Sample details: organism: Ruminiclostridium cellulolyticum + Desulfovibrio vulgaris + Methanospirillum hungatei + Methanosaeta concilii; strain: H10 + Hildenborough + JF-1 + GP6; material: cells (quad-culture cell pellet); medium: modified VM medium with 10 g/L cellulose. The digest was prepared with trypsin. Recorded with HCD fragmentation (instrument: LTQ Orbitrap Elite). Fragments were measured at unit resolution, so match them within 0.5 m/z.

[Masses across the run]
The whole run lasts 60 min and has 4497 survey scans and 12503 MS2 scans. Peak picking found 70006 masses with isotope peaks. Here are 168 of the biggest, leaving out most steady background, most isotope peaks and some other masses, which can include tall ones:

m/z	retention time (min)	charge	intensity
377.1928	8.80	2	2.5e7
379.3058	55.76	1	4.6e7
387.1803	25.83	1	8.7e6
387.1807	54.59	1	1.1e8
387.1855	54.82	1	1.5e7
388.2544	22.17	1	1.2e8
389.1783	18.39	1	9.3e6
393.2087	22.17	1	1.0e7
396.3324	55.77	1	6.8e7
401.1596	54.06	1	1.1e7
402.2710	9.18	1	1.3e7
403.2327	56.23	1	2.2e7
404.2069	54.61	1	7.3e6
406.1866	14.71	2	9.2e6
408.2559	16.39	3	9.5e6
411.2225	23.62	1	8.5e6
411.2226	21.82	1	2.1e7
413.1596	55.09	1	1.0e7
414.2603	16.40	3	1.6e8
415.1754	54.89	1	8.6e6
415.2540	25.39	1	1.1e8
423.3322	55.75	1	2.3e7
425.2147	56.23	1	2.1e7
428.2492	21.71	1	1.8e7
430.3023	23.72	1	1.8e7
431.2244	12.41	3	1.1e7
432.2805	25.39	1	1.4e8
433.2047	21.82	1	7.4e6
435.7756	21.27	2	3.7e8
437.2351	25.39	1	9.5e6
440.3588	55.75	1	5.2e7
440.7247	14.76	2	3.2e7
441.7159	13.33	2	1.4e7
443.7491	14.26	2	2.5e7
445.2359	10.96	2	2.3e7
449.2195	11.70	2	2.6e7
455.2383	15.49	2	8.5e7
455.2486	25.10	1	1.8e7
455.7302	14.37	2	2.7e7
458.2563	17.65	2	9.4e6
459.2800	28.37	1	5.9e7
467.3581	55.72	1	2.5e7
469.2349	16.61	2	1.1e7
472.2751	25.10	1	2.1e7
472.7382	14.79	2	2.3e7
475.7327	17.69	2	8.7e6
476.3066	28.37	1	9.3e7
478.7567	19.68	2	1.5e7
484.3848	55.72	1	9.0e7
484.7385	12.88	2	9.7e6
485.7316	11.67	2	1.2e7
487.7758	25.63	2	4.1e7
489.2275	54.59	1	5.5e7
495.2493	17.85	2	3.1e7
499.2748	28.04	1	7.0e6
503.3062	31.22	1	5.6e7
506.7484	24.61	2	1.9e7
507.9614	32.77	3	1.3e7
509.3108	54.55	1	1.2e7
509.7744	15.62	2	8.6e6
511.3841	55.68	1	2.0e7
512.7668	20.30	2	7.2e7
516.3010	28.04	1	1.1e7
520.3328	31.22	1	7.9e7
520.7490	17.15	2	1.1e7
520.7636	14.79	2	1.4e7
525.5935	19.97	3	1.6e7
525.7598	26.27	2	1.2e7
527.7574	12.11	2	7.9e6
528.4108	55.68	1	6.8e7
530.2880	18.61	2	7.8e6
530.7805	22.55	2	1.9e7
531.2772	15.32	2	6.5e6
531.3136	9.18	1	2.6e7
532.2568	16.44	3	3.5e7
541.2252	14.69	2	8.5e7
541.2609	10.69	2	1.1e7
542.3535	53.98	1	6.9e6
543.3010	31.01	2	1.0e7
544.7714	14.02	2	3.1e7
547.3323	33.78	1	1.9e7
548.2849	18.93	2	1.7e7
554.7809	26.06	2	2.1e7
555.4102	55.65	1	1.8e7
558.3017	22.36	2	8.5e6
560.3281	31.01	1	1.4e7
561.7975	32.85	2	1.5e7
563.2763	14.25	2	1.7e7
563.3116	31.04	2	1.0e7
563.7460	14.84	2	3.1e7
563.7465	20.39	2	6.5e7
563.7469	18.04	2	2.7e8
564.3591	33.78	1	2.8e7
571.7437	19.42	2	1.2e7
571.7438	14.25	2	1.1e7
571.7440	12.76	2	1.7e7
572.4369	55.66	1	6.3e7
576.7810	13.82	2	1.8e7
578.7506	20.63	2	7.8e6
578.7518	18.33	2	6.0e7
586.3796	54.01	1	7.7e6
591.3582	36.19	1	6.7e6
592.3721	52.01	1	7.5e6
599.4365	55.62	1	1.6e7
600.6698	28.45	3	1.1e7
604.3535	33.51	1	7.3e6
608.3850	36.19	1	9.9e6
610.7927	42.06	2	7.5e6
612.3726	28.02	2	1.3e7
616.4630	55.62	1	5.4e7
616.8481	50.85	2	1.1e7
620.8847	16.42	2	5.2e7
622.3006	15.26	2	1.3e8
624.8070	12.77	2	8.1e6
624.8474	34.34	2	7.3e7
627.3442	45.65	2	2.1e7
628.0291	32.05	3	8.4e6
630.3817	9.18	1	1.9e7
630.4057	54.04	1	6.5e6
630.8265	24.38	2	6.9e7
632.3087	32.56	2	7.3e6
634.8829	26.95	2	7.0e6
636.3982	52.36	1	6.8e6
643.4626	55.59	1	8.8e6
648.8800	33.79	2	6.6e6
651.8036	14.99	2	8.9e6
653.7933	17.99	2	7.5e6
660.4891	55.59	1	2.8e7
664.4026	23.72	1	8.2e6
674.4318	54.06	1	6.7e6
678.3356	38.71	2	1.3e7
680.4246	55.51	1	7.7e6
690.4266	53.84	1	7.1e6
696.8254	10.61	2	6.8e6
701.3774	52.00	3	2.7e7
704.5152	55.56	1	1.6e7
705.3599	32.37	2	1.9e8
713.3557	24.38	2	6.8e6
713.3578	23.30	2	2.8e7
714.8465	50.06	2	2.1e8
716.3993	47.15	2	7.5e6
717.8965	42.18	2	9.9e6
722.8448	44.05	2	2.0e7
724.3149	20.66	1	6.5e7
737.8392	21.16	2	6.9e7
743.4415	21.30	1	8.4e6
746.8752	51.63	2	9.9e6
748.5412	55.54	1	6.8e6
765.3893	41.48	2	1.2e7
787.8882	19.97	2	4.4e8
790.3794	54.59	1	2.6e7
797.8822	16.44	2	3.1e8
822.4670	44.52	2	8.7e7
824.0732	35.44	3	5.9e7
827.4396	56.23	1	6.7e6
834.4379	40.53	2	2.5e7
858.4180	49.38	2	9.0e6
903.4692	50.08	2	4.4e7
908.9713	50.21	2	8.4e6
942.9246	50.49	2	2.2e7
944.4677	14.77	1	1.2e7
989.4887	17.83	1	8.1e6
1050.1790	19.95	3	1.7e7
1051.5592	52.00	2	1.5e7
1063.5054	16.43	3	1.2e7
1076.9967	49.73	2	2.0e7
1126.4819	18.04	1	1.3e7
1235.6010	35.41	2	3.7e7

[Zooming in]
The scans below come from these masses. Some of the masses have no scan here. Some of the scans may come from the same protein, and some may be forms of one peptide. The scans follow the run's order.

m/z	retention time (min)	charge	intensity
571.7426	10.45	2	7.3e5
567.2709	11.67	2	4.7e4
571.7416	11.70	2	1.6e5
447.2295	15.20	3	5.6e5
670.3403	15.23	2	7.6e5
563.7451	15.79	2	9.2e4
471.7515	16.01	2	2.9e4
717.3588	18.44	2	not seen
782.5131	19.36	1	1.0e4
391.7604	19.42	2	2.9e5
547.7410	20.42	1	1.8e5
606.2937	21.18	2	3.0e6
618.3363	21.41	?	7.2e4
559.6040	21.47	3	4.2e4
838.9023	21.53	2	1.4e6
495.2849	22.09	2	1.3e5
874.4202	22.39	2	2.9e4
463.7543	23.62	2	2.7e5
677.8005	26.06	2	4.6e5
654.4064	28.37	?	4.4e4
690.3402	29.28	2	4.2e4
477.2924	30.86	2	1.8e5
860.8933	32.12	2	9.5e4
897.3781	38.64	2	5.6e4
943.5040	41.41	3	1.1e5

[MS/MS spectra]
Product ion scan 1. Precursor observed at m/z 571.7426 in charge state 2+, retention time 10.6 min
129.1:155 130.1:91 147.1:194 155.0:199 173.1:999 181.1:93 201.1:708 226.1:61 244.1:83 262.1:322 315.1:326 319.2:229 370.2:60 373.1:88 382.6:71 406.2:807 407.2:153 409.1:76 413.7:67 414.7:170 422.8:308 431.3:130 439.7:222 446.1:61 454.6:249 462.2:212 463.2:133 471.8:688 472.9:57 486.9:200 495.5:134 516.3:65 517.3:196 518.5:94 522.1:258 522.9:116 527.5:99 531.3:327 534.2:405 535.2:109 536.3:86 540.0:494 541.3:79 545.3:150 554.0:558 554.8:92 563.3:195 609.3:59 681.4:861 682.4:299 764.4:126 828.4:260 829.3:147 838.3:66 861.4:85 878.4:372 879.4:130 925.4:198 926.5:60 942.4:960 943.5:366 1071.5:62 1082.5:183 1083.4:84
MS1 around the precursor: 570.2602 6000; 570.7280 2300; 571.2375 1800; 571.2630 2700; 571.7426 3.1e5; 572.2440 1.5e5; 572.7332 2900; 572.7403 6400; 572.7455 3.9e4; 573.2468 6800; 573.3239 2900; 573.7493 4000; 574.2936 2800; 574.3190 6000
Potential peptides:
* AENM(ox)FQSGDK | 99%
Identified fragments:
129.1 → y1-H2O
147.1 → y1
173.1 → a2
201.1 → b2
244.1 → y2-H2O
262.1 → y2
315.1 → b3
319.2 → y3
406.2 → y4
407.2 → y4 M+1
414.7 → y7++
462.2 → b4
471.8 → y8++
516.3 → y5-H2O
517.3 → y5-NH3
534.2 → y5
535.2 → y5 M+1
609.3 → b5
681.4 → y6
682.4 → y6 M+1
828.4 → y7
829.3 → y7 M+1
925.4 → y8-NH3
926.5 → y8-NH3 M+1
942.4 → y8
943.5 → y8 M+1
1071.5 → y9

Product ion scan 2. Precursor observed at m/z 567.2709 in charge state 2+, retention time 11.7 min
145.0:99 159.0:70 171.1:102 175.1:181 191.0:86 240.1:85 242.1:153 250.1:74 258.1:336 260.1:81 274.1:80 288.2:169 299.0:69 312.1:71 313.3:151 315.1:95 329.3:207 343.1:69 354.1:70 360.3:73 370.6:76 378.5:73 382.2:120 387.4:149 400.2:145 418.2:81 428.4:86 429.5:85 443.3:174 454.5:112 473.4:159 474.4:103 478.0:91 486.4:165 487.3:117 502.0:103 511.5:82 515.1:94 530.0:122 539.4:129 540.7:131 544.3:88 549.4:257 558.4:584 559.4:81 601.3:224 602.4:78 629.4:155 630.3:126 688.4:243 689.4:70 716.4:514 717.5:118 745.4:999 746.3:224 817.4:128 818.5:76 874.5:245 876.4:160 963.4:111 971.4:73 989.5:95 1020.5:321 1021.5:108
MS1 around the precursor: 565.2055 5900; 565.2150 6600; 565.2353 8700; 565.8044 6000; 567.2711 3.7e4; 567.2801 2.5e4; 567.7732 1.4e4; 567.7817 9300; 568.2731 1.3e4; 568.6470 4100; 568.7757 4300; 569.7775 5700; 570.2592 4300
Potential peptides:
* IGSMGSGTNPGR | 99%
Identified fragments:
171.1 → b2
175.1 → y1
240.1 → b3-H2O
258.1 → b3
312.1 → y3-NH3
329.3 → y3
418.2 → a5
443.3 → y4
544.3 → y5
558.4 → precursor-H2O++
601.3 → y6
602.4 → y6 M+1
688.4 → y7
689.4 → y7 M+1
745.4 → y8
746.3 → y8 M+1
876.4 → y9
963.4 → y10
1020.5 → y11
1021.5 → y11 M+1

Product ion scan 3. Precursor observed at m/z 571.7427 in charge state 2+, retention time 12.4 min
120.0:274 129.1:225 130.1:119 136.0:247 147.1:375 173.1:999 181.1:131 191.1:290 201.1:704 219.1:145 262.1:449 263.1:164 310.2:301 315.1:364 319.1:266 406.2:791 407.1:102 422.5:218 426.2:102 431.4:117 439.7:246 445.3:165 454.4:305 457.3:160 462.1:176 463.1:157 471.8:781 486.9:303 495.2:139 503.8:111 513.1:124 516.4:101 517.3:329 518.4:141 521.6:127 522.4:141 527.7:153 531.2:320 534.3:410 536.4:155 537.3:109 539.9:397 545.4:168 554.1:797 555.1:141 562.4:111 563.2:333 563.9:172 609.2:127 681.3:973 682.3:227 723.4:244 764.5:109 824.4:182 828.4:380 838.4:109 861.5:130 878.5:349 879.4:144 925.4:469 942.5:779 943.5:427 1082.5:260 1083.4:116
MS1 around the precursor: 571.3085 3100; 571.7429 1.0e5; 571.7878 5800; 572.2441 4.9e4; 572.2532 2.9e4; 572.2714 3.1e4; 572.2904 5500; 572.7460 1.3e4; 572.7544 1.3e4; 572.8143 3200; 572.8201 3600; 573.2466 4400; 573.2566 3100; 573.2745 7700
Same precursor as scan 1, but 2 min later. Recurring here: that scan's y2, y3, y4, y5, y6, y7, y8 and y8++.
Potential peptides:
* AENM(ox)FQSGDK | 99%
Identified fragments:
120.0 → F immonium
129.1 → y1-H2O
147.1 → y1
173.1 → a2
201.1 → b2
262.1 → y2
315.1 → b3
319.1 → y3
406.2 → y4
407.1 → y4 M+1
462.1 → b4
471.8 → y8++
534.3 → y5
536.4 → y9++
609.2 → b5
681.3 → y6
682.3 → y6 M+1
824.4 → b7
828.4 → y7
942.5 → y8
943.5 → y8 M+1

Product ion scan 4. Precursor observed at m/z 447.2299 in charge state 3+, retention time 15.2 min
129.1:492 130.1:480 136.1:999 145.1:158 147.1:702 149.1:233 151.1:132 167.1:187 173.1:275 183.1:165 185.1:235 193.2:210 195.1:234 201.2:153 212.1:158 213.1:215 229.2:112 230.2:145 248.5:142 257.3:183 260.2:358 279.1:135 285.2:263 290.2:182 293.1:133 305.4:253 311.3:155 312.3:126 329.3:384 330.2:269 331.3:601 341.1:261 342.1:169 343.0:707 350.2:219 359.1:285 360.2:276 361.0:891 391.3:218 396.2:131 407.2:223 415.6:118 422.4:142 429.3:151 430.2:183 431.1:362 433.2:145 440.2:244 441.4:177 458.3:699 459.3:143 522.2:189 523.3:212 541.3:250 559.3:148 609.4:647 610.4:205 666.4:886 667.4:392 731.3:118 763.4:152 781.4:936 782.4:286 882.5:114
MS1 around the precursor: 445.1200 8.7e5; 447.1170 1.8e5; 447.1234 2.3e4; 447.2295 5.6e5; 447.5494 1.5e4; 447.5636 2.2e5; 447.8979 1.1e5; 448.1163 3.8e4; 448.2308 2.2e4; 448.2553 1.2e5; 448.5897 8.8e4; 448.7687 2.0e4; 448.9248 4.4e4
Potential peptides:
* KTVETDGYDAIK | 99%
Identified fragments:
129.1 → y1-H2O
136.1 → Y immonium
147.1 → y1
212.1 → b2-H2O
230.2 → b2
260.2 → y2
305.4 → y5++
329.3 → b3
331.3 → y3
391.3 → y7++
429.3 → y4-NH3
430.2 → a4
440.2 → b4-H2O
458.3 → b4
459.3 → b4 M+1
559.3 → b5
609.4 → y5
610.4 → y5 M+1
666.4 → y6
667.4 → y6 M+1
731.3 → b7
781.4 → y7
782.4 → y7 M+1
882.5 → y8

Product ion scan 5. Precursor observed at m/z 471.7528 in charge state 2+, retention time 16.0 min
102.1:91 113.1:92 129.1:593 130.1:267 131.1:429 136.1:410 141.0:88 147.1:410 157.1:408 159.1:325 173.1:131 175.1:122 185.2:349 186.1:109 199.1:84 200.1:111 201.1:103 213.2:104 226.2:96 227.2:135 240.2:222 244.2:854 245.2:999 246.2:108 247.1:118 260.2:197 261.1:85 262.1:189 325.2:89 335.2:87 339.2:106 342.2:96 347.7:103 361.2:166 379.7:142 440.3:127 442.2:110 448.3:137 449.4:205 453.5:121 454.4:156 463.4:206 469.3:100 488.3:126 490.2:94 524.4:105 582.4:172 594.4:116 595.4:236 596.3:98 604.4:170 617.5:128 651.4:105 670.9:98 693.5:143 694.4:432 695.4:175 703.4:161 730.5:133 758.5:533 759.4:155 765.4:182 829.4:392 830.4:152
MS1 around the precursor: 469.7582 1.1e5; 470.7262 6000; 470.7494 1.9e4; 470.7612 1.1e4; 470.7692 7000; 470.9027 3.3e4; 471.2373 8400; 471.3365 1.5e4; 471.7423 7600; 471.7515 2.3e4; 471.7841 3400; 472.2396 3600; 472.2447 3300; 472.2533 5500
Potential peptides:
* LAYM(ox)STIK | 99%
Identified fragments:
129.1 → y1-H2O
136.1 → Y immonium
147.1 → y1
157.1 → a2
185.2 → b2
260.2 → y2
361.2 → y3
379.7 → y6++
448.3 → y4
595.4 → y5
596.3 → y5 M+1
758.5 → y6
759.4 → y6 M+1
829.4 → y7
830.4 → y7 M+1

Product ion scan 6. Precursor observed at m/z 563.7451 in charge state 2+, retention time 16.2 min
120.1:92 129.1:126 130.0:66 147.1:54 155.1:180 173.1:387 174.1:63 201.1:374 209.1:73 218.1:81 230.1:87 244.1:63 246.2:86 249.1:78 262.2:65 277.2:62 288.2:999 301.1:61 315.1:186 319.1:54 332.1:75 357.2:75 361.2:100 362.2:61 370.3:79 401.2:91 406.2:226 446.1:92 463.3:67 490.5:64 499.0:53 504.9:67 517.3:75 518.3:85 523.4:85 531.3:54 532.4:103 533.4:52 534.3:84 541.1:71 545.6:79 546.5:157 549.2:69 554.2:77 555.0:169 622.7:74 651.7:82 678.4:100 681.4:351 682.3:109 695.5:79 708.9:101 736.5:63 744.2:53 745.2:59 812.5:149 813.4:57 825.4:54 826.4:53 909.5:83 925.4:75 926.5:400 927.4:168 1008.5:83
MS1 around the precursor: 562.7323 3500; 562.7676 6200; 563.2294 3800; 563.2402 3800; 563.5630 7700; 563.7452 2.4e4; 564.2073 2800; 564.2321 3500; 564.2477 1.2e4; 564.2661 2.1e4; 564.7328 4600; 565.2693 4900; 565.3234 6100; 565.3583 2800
Compared with scan 1, the neutral mass is about 16.00 Da lighter. The peaks in common include scan 1's b2, b3, y1, y2, y3, y4, y5 and y6. Shifted by that mass: scan 1's b4 to 446.1, y7 to 812.5, y8 to 926.5.
Potential peptides:
* AENMFQSGDK | 99%
Identified fragments:
120.1 → F immonium
129.1 → y1-H2O
147.1 → y1
173.1 → a2
201.1 → b2
244.1 → y2-H2O
262.2 → y2
315.1 → b3
319.1 → y3
406.2 → y4
446.1 → b4
517.3 → y5-NH3
534.3 → y5
555.0 → precursor-H2O++
681.4 → y6
682.3 → y6 M+1
812.5 → y7
813.4 → y7 M+1
926.5 → y8
927.4 → y8 M+1

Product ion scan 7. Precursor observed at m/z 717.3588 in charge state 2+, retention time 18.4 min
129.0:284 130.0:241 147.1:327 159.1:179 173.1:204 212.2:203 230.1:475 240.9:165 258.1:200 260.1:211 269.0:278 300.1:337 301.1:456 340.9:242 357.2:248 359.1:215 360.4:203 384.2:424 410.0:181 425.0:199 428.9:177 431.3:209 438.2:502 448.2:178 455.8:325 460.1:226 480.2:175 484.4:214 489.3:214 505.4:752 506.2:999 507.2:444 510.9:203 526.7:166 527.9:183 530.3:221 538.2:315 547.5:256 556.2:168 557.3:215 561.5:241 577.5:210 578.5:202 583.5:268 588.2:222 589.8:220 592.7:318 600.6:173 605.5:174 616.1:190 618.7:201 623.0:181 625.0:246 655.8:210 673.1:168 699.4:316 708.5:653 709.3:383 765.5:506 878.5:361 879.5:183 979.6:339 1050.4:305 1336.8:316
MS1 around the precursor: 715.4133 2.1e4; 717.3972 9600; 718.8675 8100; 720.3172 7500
Potential peptides:
* PGNDATLSTESTIK | 99%
Identified fragments:
129.0 → y1-H2O
147.1 → y1
260.1 → y2
269.0 → b3
384.2 → b4
438.2 → b5-NH3
448.2 → y4
538.2 → b6-H2O
556.2 → b6
577.5 → y5
583.5 → y11++
708.5 → precursor-H2O++
765.5 → y7
878.5 → y8
879.5 → y8 M+1
979.6 → y9
1050.4 → y10
1336.8 → y13

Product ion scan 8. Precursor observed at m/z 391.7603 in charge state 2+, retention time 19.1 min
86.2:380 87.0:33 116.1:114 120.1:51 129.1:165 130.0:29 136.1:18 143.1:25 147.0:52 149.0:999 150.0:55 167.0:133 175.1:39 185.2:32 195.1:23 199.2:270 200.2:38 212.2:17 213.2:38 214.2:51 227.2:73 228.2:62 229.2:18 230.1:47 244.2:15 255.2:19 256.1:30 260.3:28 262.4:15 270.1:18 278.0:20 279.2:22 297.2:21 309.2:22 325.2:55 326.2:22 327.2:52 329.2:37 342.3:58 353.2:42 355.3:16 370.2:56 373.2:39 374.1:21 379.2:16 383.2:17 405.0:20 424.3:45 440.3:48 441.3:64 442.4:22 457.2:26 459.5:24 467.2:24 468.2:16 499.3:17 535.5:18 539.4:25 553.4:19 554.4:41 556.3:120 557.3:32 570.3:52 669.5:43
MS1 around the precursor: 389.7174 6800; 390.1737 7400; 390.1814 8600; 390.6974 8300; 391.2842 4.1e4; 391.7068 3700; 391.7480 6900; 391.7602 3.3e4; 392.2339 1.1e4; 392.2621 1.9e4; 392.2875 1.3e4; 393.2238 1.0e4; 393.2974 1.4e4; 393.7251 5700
Potential peptides:
* IIVKVNP | 90%
Identified fragments:
116.1 → y1
199.2 → a2
227.2 → b2
230.1 → y2
329.2 → y3
457.2 → y4
539.4 → y5-NH3
556.3 → y5
557.3 → y5 M+1
669.5 → y6

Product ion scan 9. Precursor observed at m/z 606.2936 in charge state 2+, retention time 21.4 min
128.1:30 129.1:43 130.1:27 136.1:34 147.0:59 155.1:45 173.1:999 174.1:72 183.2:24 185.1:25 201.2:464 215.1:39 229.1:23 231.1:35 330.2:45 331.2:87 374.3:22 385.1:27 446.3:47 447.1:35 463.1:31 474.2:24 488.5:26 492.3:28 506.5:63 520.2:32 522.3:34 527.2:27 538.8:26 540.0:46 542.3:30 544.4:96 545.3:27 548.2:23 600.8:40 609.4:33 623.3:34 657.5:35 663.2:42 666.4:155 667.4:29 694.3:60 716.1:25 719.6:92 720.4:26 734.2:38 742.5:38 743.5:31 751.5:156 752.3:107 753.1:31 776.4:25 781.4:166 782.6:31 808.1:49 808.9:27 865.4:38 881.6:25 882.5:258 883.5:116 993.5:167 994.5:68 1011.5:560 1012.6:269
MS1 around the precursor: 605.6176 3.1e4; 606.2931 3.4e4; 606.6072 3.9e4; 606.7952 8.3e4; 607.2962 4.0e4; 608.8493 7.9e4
Against scan 4, this peptide measures about 128.10 Da lighter. Recurring here: scan 4's y3, y5, y6, y7 and y8. Shifted by that mass: that scan's b3 to 201.2 (b2 here), b4 to 330.2 (b3 here).
Potential peptides:
* TVETDGYDAIK | 99%
Identified fragments:
129.1 → y1-H2O
136.1 → Y immonium
173.1 → a2
183.2 → b2-H2O
201.2 → b2
330.2 → b3
331.2 → y3
446.3 → y4
609.4 → y5
666.4 → y6
667.4 → y6 M+1
781.4 → y7
782.6 → y7 M+1
865.4 → y8-NH3
882.5 → y8
883.5 → y8 M+1
993.5 → y9-H2O
1011.5 → y9
1012.6 → y9 M+1

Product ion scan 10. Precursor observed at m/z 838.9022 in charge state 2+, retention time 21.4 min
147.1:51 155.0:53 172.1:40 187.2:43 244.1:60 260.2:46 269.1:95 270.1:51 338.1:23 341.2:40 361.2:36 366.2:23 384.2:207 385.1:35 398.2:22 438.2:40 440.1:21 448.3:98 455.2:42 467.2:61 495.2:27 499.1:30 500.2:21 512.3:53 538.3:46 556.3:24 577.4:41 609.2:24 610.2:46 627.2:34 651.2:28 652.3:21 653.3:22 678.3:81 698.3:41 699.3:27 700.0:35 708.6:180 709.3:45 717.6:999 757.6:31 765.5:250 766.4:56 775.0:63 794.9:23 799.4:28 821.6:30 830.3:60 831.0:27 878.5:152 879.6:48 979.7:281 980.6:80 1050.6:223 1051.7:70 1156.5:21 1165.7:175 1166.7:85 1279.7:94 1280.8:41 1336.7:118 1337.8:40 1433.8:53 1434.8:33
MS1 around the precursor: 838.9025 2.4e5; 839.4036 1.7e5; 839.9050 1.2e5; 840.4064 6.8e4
Relative to scan 7, this peptide measures about 243.09 Da heavier. The peaks in common include that scan's y2, y4, y5, y7, y8, y9, y10 and y13. Shifted by that mass: that scan's b3 to 512.3 (b6 here), b4 to 627.2 (b7 here), b6 to 799.4 (b9 here).
Potential peptides:
* AGDPGNDATLSTESTIK | 99%
Identified fragments:
147.1 → y1
244.1 → b3
260.2 → y2
341.2 → b4
361.2 → y3
398.2 → b5
448.3 → y4
495.2 → b6-NH3
512.3 → b6
577.4 → y5
609.2 → b7-H2O
610.2 → b7-NH3
627.2 → b7
678.3 → y6
698.3 → b8
708.6 → y14-H2O++
717.6 → y14++
765.5 → y7
766.4 → y7 M+1
775.0 → y15++
799.4 → b9
878.5 → y8
879.6 → y8 M+1
979.7 → y9
980.6 → y9 M+1
1050.6 → y10
1051.7 → y10 M+1
1165.7 → y11
1166.7 → y11 M+1
1279.7 → y12
1280.8 → y12 M+1
1336.7 → y13
1337.8 → y13 M+1
1433.8 → y14
1434.8 → y14 M+1

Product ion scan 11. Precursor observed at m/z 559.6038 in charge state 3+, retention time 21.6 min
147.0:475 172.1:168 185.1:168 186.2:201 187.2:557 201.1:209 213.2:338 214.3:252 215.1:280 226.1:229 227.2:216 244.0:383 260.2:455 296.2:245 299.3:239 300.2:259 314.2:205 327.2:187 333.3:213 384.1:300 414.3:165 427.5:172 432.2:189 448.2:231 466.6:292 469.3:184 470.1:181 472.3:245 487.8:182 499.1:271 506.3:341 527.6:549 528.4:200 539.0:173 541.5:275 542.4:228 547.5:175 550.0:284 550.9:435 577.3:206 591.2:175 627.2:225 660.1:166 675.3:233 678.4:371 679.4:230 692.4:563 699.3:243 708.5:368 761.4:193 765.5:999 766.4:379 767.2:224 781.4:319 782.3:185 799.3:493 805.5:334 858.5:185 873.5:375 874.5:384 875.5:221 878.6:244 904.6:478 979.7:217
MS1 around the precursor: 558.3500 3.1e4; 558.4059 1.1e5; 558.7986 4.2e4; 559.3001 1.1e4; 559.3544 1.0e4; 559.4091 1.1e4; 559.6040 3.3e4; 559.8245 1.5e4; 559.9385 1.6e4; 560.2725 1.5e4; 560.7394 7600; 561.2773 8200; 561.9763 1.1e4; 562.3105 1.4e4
Same neutral mass as scan 10, at another charge and at about the same time. Shared peaks include that scan's b9, y1, y2, y4, y5, y6, y7 and y9.
Potential peptides:
* AGDPGNDATLSTESTIK | 99%
Identified fragments:
147.0 → y1
244.0 → b3
260.2 → y2
448.2 → y4
550.9 → b12++
577.3 → y5
627.2 → b7
678.4 → y6
765.5 → y7
766.4 → y7 M+1
799.3 → b9
979.7 → y9

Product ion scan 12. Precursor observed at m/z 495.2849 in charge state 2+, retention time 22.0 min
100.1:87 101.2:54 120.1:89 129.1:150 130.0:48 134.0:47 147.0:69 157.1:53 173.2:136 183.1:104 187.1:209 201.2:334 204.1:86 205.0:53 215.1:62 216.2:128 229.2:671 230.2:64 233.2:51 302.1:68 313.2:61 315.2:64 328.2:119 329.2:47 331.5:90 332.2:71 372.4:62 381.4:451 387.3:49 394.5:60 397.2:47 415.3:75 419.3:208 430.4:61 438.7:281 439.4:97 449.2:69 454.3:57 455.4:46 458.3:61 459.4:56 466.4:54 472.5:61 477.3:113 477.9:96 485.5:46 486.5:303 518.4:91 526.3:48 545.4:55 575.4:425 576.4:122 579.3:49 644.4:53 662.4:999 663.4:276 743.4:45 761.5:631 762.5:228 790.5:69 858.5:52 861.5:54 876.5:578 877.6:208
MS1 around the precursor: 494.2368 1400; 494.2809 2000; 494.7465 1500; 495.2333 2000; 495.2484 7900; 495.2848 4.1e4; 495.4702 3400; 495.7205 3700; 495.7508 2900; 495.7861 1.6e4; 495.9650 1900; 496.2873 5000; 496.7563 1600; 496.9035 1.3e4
Potential peptides:
* IDVSGVSKGK | 99%
Identified fragments:
129.1 → y1-H2O
147.0 → y1
187.1 → y2-NH3
201.2 → a2
204.1 → y2
229.2 → b2
315.2 → y3-NH3
328.2 → b3
332.2 → y3
381.4 → y8++
387.3 → a4
397.2 → b4-H2O
415.3 → b4
419.3 → y4
438.7 → y9++
454.3 → b5-H2O
486.5 → precursor-H2O++
518.4 → y5
575.4 → y6
576.4 → y6 M+1
644.4 → y7-H2O
662.4 → y7
663.4 → y7 M+1
743.4 → y8-H2O
761.5 → y8
762.5 → y8 M+1
858.5 → y9-H2O
876.5 → y9
877.6 → y9 M+1

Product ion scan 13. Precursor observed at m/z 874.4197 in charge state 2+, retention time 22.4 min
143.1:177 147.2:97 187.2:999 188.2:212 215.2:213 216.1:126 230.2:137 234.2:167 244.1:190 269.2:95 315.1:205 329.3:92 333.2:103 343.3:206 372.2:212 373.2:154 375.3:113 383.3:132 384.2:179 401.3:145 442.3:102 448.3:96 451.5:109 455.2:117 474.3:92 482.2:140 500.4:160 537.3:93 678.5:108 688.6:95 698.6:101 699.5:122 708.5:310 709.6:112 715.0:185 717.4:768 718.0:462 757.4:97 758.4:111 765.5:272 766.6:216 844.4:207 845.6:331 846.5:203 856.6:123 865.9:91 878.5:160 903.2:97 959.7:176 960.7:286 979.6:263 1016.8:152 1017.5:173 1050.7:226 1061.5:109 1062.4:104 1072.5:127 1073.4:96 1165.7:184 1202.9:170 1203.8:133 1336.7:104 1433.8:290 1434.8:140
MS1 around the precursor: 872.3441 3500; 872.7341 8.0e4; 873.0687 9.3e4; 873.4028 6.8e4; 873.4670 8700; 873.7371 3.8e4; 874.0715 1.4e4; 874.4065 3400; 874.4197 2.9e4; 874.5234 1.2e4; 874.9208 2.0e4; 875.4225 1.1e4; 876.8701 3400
Against scan 10, the neutral mass is about 71.04 Da heavier. Shared peaks include that scan's y7, y8, y9, y10, y11, y13, y14 and y14++. Shifted by that mass: that scan's b3 to 315.1 (b4 here).
Potential peptides:
* AAGDPGNDATLSTESTIK | 99%
Identified fragments:
143.1 → b2
147.2 → y1
315.1 → b4
343.3 → y3-H2O
384.2 → a5
448.3 → y4
678.5 → y6
708.5 → y14-H2O++
717.4 → y14++
765.5 → y7
878.5 → y8
979.6 → y9
1050.7 → y10
1165.7 → y11
1336.7 → y13
1433.8 → y14
1434.8 → y14 M+1

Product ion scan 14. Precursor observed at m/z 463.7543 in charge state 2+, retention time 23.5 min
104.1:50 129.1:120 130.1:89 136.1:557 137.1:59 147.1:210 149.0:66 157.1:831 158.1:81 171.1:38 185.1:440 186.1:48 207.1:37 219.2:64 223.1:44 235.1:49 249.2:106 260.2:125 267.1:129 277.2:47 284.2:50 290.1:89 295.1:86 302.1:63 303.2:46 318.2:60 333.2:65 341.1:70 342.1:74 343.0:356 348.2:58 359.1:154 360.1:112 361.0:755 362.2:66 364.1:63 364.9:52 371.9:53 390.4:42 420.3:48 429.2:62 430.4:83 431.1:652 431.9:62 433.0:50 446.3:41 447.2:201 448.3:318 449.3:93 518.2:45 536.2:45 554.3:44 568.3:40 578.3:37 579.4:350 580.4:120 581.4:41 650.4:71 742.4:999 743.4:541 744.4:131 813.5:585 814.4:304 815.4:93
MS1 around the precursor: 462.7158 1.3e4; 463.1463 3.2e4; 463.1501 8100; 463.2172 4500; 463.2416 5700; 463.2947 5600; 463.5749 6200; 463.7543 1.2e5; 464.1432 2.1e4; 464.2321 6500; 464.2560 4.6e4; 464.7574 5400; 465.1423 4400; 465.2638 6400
Compared with scan 5, this peptide measures about 16.00 Da lighter. Recurring here: scan 5's b2, y1, y2 and y4. Shifted by that mass: scan 5's y5 to 579.4, y6 to 742.4, y7 to 813.5.
Potential peptides:
* LAYMSTIK | 99%
Identified fragments:
104.1 → M immonium
129.1 → y1-H2O
136.1 → Y immonium
147.1 → y1
157.1 → a2
185.1 → b2
260.2 → y2
290.1 → y5++
348.2 → b3
448.3 → y4
449.3 → y4 M+1
579.4 → y5
580.4 → y5 M+1
742.4 → y6
743.4 → y6 M+1
813.5 → y7
814.4 → y7 M+1

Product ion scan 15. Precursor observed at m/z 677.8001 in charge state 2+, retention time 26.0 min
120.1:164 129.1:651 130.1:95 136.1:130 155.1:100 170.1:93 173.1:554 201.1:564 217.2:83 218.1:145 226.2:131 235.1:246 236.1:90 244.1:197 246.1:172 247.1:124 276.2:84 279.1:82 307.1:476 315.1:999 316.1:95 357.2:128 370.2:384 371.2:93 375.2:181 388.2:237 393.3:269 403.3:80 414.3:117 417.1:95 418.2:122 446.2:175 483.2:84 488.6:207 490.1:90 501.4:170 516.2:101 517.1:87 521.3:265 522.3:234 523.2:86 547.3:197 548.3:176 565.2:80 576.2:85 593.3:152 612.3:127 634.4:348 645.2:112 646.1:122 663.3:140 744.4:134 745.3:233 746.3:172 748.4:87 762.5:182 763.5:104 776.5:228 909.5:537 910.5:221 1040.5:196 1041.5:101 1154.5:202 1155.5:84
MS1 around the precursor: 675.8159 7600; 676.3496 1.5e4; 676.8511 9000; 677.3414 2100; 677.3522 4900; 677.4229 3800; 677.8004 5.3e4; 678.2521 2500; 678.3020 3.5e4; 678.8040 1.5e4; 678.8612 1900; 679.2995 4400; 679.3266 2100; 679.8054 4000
Relative to scan 6, this peptide measures about 228.11 Da heavier. Shared peaks include that scan's b2, b3 and b4. Moved by the same mass: that scan's y1 to 375.2 (y3 here), y3 to 547.3 (y5 here), y4 to 634.4 (y6 here), y5 to 762.5 (y7 here), y6 to 909.5 (y8 here).
Potential peptides:
* AENMFQSGDKID | 99%
Identified fragments:
120.1 → F immonium
173.1 → a2
201.1 → b2
315.1 → b3
357.2 → y3-H2O
375.2 → y3
418.2 → a4
446.2 → b4
547.3 → y5
565.2 → a5
576.2 → b5-NH3
593.3 → b5
634.4 → y6
744.4 → y7-H2O
762.5 → y7
763.5 → y7 M+1
909.5 → y8
910.5 → y8 M+1
1040.5 → y9
1041.5 → y9 M+1
1154.5 → y10
1155.5 → y10 M+1

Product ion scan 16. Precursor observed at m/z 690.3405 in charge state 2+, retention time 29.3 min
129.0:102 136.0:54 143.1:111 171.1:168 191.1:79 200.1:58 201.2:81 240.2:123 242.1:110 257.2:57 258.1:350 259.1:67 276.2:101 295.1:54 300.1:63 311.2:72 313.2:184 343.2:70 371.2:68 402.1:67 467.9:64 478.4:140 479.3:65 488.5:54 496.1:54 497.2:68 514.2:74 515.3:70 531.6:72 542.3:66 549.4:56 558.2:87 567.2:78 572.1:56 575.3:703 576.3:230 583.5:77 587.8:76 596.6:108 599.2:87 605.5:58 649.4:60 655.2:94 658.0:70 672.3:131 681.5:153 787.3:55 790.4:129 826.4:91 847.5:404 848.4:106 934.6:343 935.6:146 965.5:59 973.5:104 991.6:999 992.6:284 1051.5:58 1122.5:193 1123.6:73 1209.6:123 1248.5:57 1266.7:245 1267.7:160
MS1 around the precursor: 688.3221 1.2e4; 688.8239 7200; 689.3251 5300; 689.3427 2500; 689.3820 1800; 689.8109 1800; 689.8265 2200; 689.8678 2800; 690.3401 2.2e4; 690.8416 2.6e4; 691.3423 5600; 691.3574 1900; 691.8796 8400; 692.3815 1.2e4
Relative to scan 2, the neutral mass is about 246.14 Da heavier. The peaks in common include scan 2's b2 and b3. Shifted by that mass: that scan's y3 to 575.3 (y5 here), y5 to 790.4 (y7 here), y6 to 847.5 (y8 here), y7 to 934.6 (y9 here), y8 to 991.6 (y10 here).
Potential peptides:
* IGSMGSGTNPGRVF | 99%
Identified fragments:
143.1 → a2
171.1 → b2
240.2 → b3-H2O
258.1 → b3
371.2 → b4-H2O
467.9 → y9++
478.4 → y4
575.3 → y5
576.3 → y5 M+1
605.5 → y12++
672.3 → y6-NH3
681.5 → precursor-H2O++
787.3 → b9-H2O
790.4 → y7
847.5 → y8
848.4 → y8 M+1
934.6 → y9
935.6 → y9 M+1
973.5 → y10-H2O
991.6 → y10
992.6 → y10 M+1
1122.5 → y11
1123.6 → y11 M+1
1209.6 → y12
1248.5 → y13-H2O
1266.7 → y13
1267.7 → y13 M+1

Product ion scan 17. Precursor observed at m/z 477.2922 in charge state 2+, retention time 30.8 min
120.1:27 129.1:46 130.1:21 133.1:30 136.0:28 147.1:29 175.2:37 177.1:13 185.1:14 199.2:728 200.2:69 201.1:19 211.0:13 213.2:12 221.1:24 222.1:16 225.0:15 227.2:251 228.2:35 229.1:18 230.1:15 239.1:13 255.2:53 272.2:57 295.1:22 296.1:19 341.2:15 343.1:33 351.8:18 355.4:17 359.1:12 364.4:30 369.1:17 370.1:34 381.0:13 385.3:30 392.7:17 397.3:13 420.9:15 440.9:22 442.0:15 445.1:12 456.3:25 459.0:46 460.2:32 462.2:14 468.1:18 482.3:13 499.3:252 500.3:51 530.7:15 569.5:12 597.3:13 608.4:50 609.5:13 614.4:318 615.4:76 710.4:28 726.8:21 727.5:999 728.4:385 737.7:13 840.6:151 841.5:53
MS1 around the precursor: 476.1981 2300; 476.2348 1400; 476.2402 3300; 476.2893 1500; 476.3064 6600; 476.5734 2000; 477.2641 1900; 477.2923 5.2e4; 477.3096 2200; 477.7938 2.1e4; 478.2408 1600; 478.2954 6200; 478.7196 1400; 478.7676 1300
Potential peptides:
* IIIDNLPR | 99%
Identified fragments:
175.2 → y1
199.2 → a2
227.2 → b2
255.2 → y2-NH3
272.2 → y2
364.4 → y6++
385.3 → y3
499.3 → y4
500.3 → y4 M+1
614.4 → y5
615.4 → y5 M+1
710.4 → y6-NH3
727.5 → y6
728.4 → y6 M+1
840.6 → y7
841.5 → y7 M+1

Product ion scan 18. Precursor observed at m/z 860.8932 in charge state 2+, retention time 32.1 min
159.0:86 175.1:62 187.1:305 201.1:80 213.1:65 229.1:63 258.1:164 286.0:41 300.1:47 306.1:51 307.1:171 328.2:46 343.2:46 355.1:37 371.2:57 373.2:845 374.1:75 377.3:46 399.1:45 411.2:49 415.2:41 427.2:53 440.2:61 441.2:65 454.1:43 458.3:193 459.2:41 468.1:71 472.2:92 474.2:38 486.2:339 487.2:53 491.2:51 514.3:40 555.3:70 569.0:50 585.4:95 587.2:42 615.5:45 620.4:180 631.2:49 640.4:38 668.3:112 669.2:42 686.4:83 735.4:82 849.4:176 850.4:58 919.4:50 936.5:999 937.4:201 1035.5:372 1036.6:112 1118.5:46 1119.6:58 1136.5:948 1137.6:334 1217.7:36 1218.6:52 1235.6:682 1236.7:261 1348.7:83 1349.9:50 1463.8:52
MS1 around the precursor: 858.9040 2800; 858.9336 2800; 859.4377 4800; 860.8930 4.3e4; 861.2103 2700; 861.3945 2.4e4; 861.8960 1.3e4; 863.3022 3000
Potential peptides:
* DAADIVTVSNDENAMR | 99%
Identified fragments:
175.1 → y1
187.1 → b2
258.1 → b3
306.1 → y2
355.1 → b4-H2O
373.2 → b4
374.1 → b4 M+1
377.3 → y3
458.3 → a5
474.2 → y4-NH3
486.2 → b5
487.2 → b5 M+1
491.2 → y4
569.0 → y10++
585.4 → b6
620.4 → y5
668.3 → b7-H2O
669.2 → b7-H2O M+1
686.4 → b7
735.4 → y6
849.4 → y7
850.4 → y7 M+1
919.4 → y8-NH3
936.5 → y8
937.4 → y8 M+1
1035.5 → y9
1036.6 → y9 M+1
1118.5 → y10-H2O
1119.6 → y10-NH3
1136.5 → y10
1137.6 → y10 M+1
1217.7 → y11-H2O
1218.6 → y11-NH3
1235.6 → y11
1236.7 → y11 M+1
1348.7 → y12
1349.9 → y12 M+1
1463.8 → y13

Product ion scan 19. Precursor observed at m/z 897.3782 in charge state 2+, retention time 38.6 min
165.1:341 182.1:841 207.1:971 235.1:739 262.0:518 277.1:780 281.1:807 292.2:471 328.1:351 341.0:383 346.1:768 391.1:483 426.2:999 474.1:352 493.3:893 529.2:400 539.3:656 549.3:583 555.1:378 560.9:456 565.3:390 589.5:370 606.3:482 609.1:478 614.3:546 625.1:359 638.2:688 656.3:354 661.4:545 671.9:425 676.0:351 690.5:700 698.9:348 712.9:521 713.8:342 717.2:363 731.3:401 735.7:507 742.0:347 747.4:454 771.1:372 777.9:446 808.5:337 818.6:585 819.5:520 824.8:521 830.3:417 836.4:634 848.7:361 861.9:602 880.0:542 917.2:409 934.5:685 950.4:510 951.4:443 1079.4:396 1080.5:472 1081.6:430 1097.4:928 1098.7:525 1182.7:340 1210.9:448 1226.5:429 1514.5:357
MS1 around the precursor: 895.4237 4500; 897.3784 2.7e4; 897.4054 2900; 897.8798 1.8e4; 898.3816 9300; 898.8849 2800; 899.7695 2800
Potential peptides:
* YAEGANTENFETDAVY | 99%
Identified fragments:
182.1 → y1
207.1 → a2
235.1 → b2
281.1 → y2
346.1 → b3-H2O
474.1 → b5-H2O
606.3 → b6
950.4 → b9
1079.4 → b10-H2O
1097.4 → b10
1226.5 → b11

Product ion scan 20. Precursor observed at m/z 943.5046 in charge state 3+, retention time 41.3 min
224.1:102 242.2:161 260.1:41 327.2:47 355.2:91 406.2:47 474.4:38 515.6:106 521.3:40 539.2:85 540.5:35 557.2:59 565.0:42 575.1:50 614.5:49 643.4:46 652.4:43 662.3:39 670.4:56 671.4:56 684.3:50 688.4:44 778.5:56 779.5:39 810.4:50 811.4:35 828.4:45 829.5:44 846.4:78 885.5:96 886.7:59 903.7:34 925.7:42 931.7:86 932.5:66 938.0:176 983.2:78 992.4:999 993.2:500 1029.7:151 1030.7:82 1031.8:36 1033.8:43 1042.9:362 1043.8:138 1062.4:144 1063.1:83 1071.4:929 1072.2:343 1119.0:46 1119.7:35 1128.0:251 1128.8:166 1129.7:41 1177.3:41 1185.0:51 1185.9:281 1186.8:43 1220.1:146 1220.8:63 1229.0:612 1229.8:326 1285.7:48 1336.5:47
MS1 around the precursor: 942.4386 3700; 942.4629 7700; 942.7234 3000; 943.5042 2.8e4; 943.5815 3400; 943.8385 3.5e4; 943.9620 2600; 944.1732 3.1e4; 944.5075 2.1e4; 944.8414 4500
Potential peptides:
* GTTISDLGTPNTDQSLVVPGRVTISATK | 99%
Identified fragments:
242.2 → b3-H2O
260.1 → b3
355.2 → b4-H2O
406.2 → y4
515.6 → y10++
557.2 → b6-H2O
565.0 → y11++
614.5 → y12++
670.4 → b7-H2O
688.4 → b7
778.5 → y15++
828.4 → b9-H2O
846.4 → b9
938.0 → precursor-H2O+++
992.4 → y19++
1029.7 → y10
1030.7 → y10 M+1
1042.9 → y20++
1062.4 → y21-H2O++ or y21-NH3++
1071.4 → y21++
1128.0 → y22++
1220.1 → y24-H2O++ or y24-NH3++
1229.0 → y24++

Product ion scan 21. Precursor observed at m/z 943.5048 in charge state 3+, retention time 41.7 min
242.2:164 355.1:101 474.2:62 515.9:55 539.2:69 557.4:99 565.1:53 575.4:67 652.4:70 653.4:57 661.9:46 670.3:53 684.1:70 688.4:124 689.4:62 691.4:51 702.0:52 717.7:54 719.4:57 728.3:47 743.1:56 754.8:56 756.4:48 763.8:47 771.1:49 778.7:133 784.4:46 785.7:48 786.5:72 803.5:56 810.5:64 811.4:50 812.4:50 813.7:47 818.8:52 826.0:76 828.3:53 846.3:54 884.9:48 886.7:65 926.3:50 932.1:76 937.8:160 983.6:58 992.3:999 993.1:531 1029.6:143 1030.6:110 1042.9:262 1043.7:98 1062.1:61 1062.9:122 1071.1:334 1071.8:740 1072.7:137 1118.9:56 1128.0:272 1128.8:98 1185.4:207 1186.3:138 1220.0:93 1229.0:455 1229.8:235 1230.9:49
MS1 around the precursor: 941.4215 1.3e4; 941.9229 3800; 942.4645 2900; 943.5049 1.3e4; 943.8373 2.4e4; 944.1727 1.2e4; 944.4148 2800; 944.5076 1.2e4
Same precursor as scan 20 and at about the same time. The peaks in common include scan 20's b9, y10, y15++, y19++, y20++, y21++, y22++ and y24++.
Potential peptides:
* GTTISDLGTPNTDQSLVVPGRVTISATK | 90%
Identified fragments:
242.2 → b3-H2O
355.1 → b4-H2O
557.4 → b6-H2O
575.4 → b6
670.3 → b7-H2O
688.4 → b7
689.4 → b7 M+1
719.4 → y7
778.7 → y15++
828.3 → b9-H2O
846.3 → b9
886.7 → y17++
937.8 → precursor-H2O+++
992.3 → y19++
1029.6 → y10
1030.6 → y10 M+1
1042.9 → y20++
1071.1 → y21++
1128.0 → y22++
1185.4 → y23++
1220.0 → y24-H2O++ or y24-NH3++
1229.0 → y24++

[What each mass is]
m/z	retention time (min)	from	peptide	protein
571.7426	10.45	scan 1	AENM(ox)FQSGDK	rplC
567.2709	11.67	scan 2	IGSMGSGTNPGR	rplC
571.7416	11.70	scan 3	AENM(ox)FQSGDK	rplC
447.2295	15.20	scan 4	KTVETDGYDAIK	rplC
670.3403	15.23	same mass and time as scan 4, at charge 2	KTVETDGYDAIK	rplC
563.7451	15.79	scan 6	AENMFQSGDK	rplC
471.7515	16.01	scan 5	LAYM(ox)STIK	Uncharacterized protein (B8I692)
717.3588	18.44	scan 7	PGNDATLSTESTIK	Uncharacterized protein (B8I692)
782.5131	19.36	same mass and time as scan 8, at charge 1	IIVKVNP	Uncharacterized protein (B8I692)
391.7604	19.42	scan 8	IIVKVNP	Uncharacterized protein (B8I692)
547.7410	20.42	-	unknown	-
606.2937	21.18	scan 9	TVETDGYDAIK	rplC
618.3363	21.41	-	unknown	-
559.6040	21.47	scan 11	AGDPGNDATLSTESTIK	Uncharacterized protein (B8I692)
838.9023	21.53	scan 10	AGDPGNDATLSTESTIK	Uncharacterized protein (B8I692)
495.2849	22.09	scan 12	IDVSGVSKGK	rplC
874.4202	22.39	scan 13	AAGDPGNDATLSTESTIK	Uncharacterized protein (B8I692)
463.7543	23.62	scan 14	LAYMSTIK	Uncharacterized protein (B8I692)
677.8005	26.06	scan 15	AENMFQSGDKID	rplC
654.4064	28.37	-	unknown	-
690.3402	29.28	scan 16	IGSMGSGTNPGRVF	rplC
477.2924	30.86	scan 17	IIIDNLPR	Uncharacterized protein (B8I692)
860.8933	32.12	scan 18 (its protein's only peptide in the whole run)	DAADIVTVSNDENAMR	Cof-like hydrolase (B8I356) (rests on one peptide)
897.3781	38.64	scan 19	YAEGANTENFETDAVY	Uncharacterized protein (B8I692)
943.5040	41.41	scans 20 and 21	GTTISDLGTPNTDQSLVVPGRVTISATK	Uncharacterized protein (B8I692)

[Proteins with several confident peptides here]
- Scans 1, 2, 3, 4, 6, 9, 12, 15 and 16: 7 peptides of Large ribosomal subunit protein uL3 (rplC, B8I7X9). These scans cover residues 39-50, 99-118 and 144-157 of its 212 residues.
- Scans 5, 7, 8, 10, 11, 13, 14, 17, 19, 20 and 21: 8 peptides of Uncharacterized protein (Ccel_2529, B8I692). These scans cover residues 31-48, 277-284, 599-626, 784-791, 895-910 and 938-944 of its 944 residues.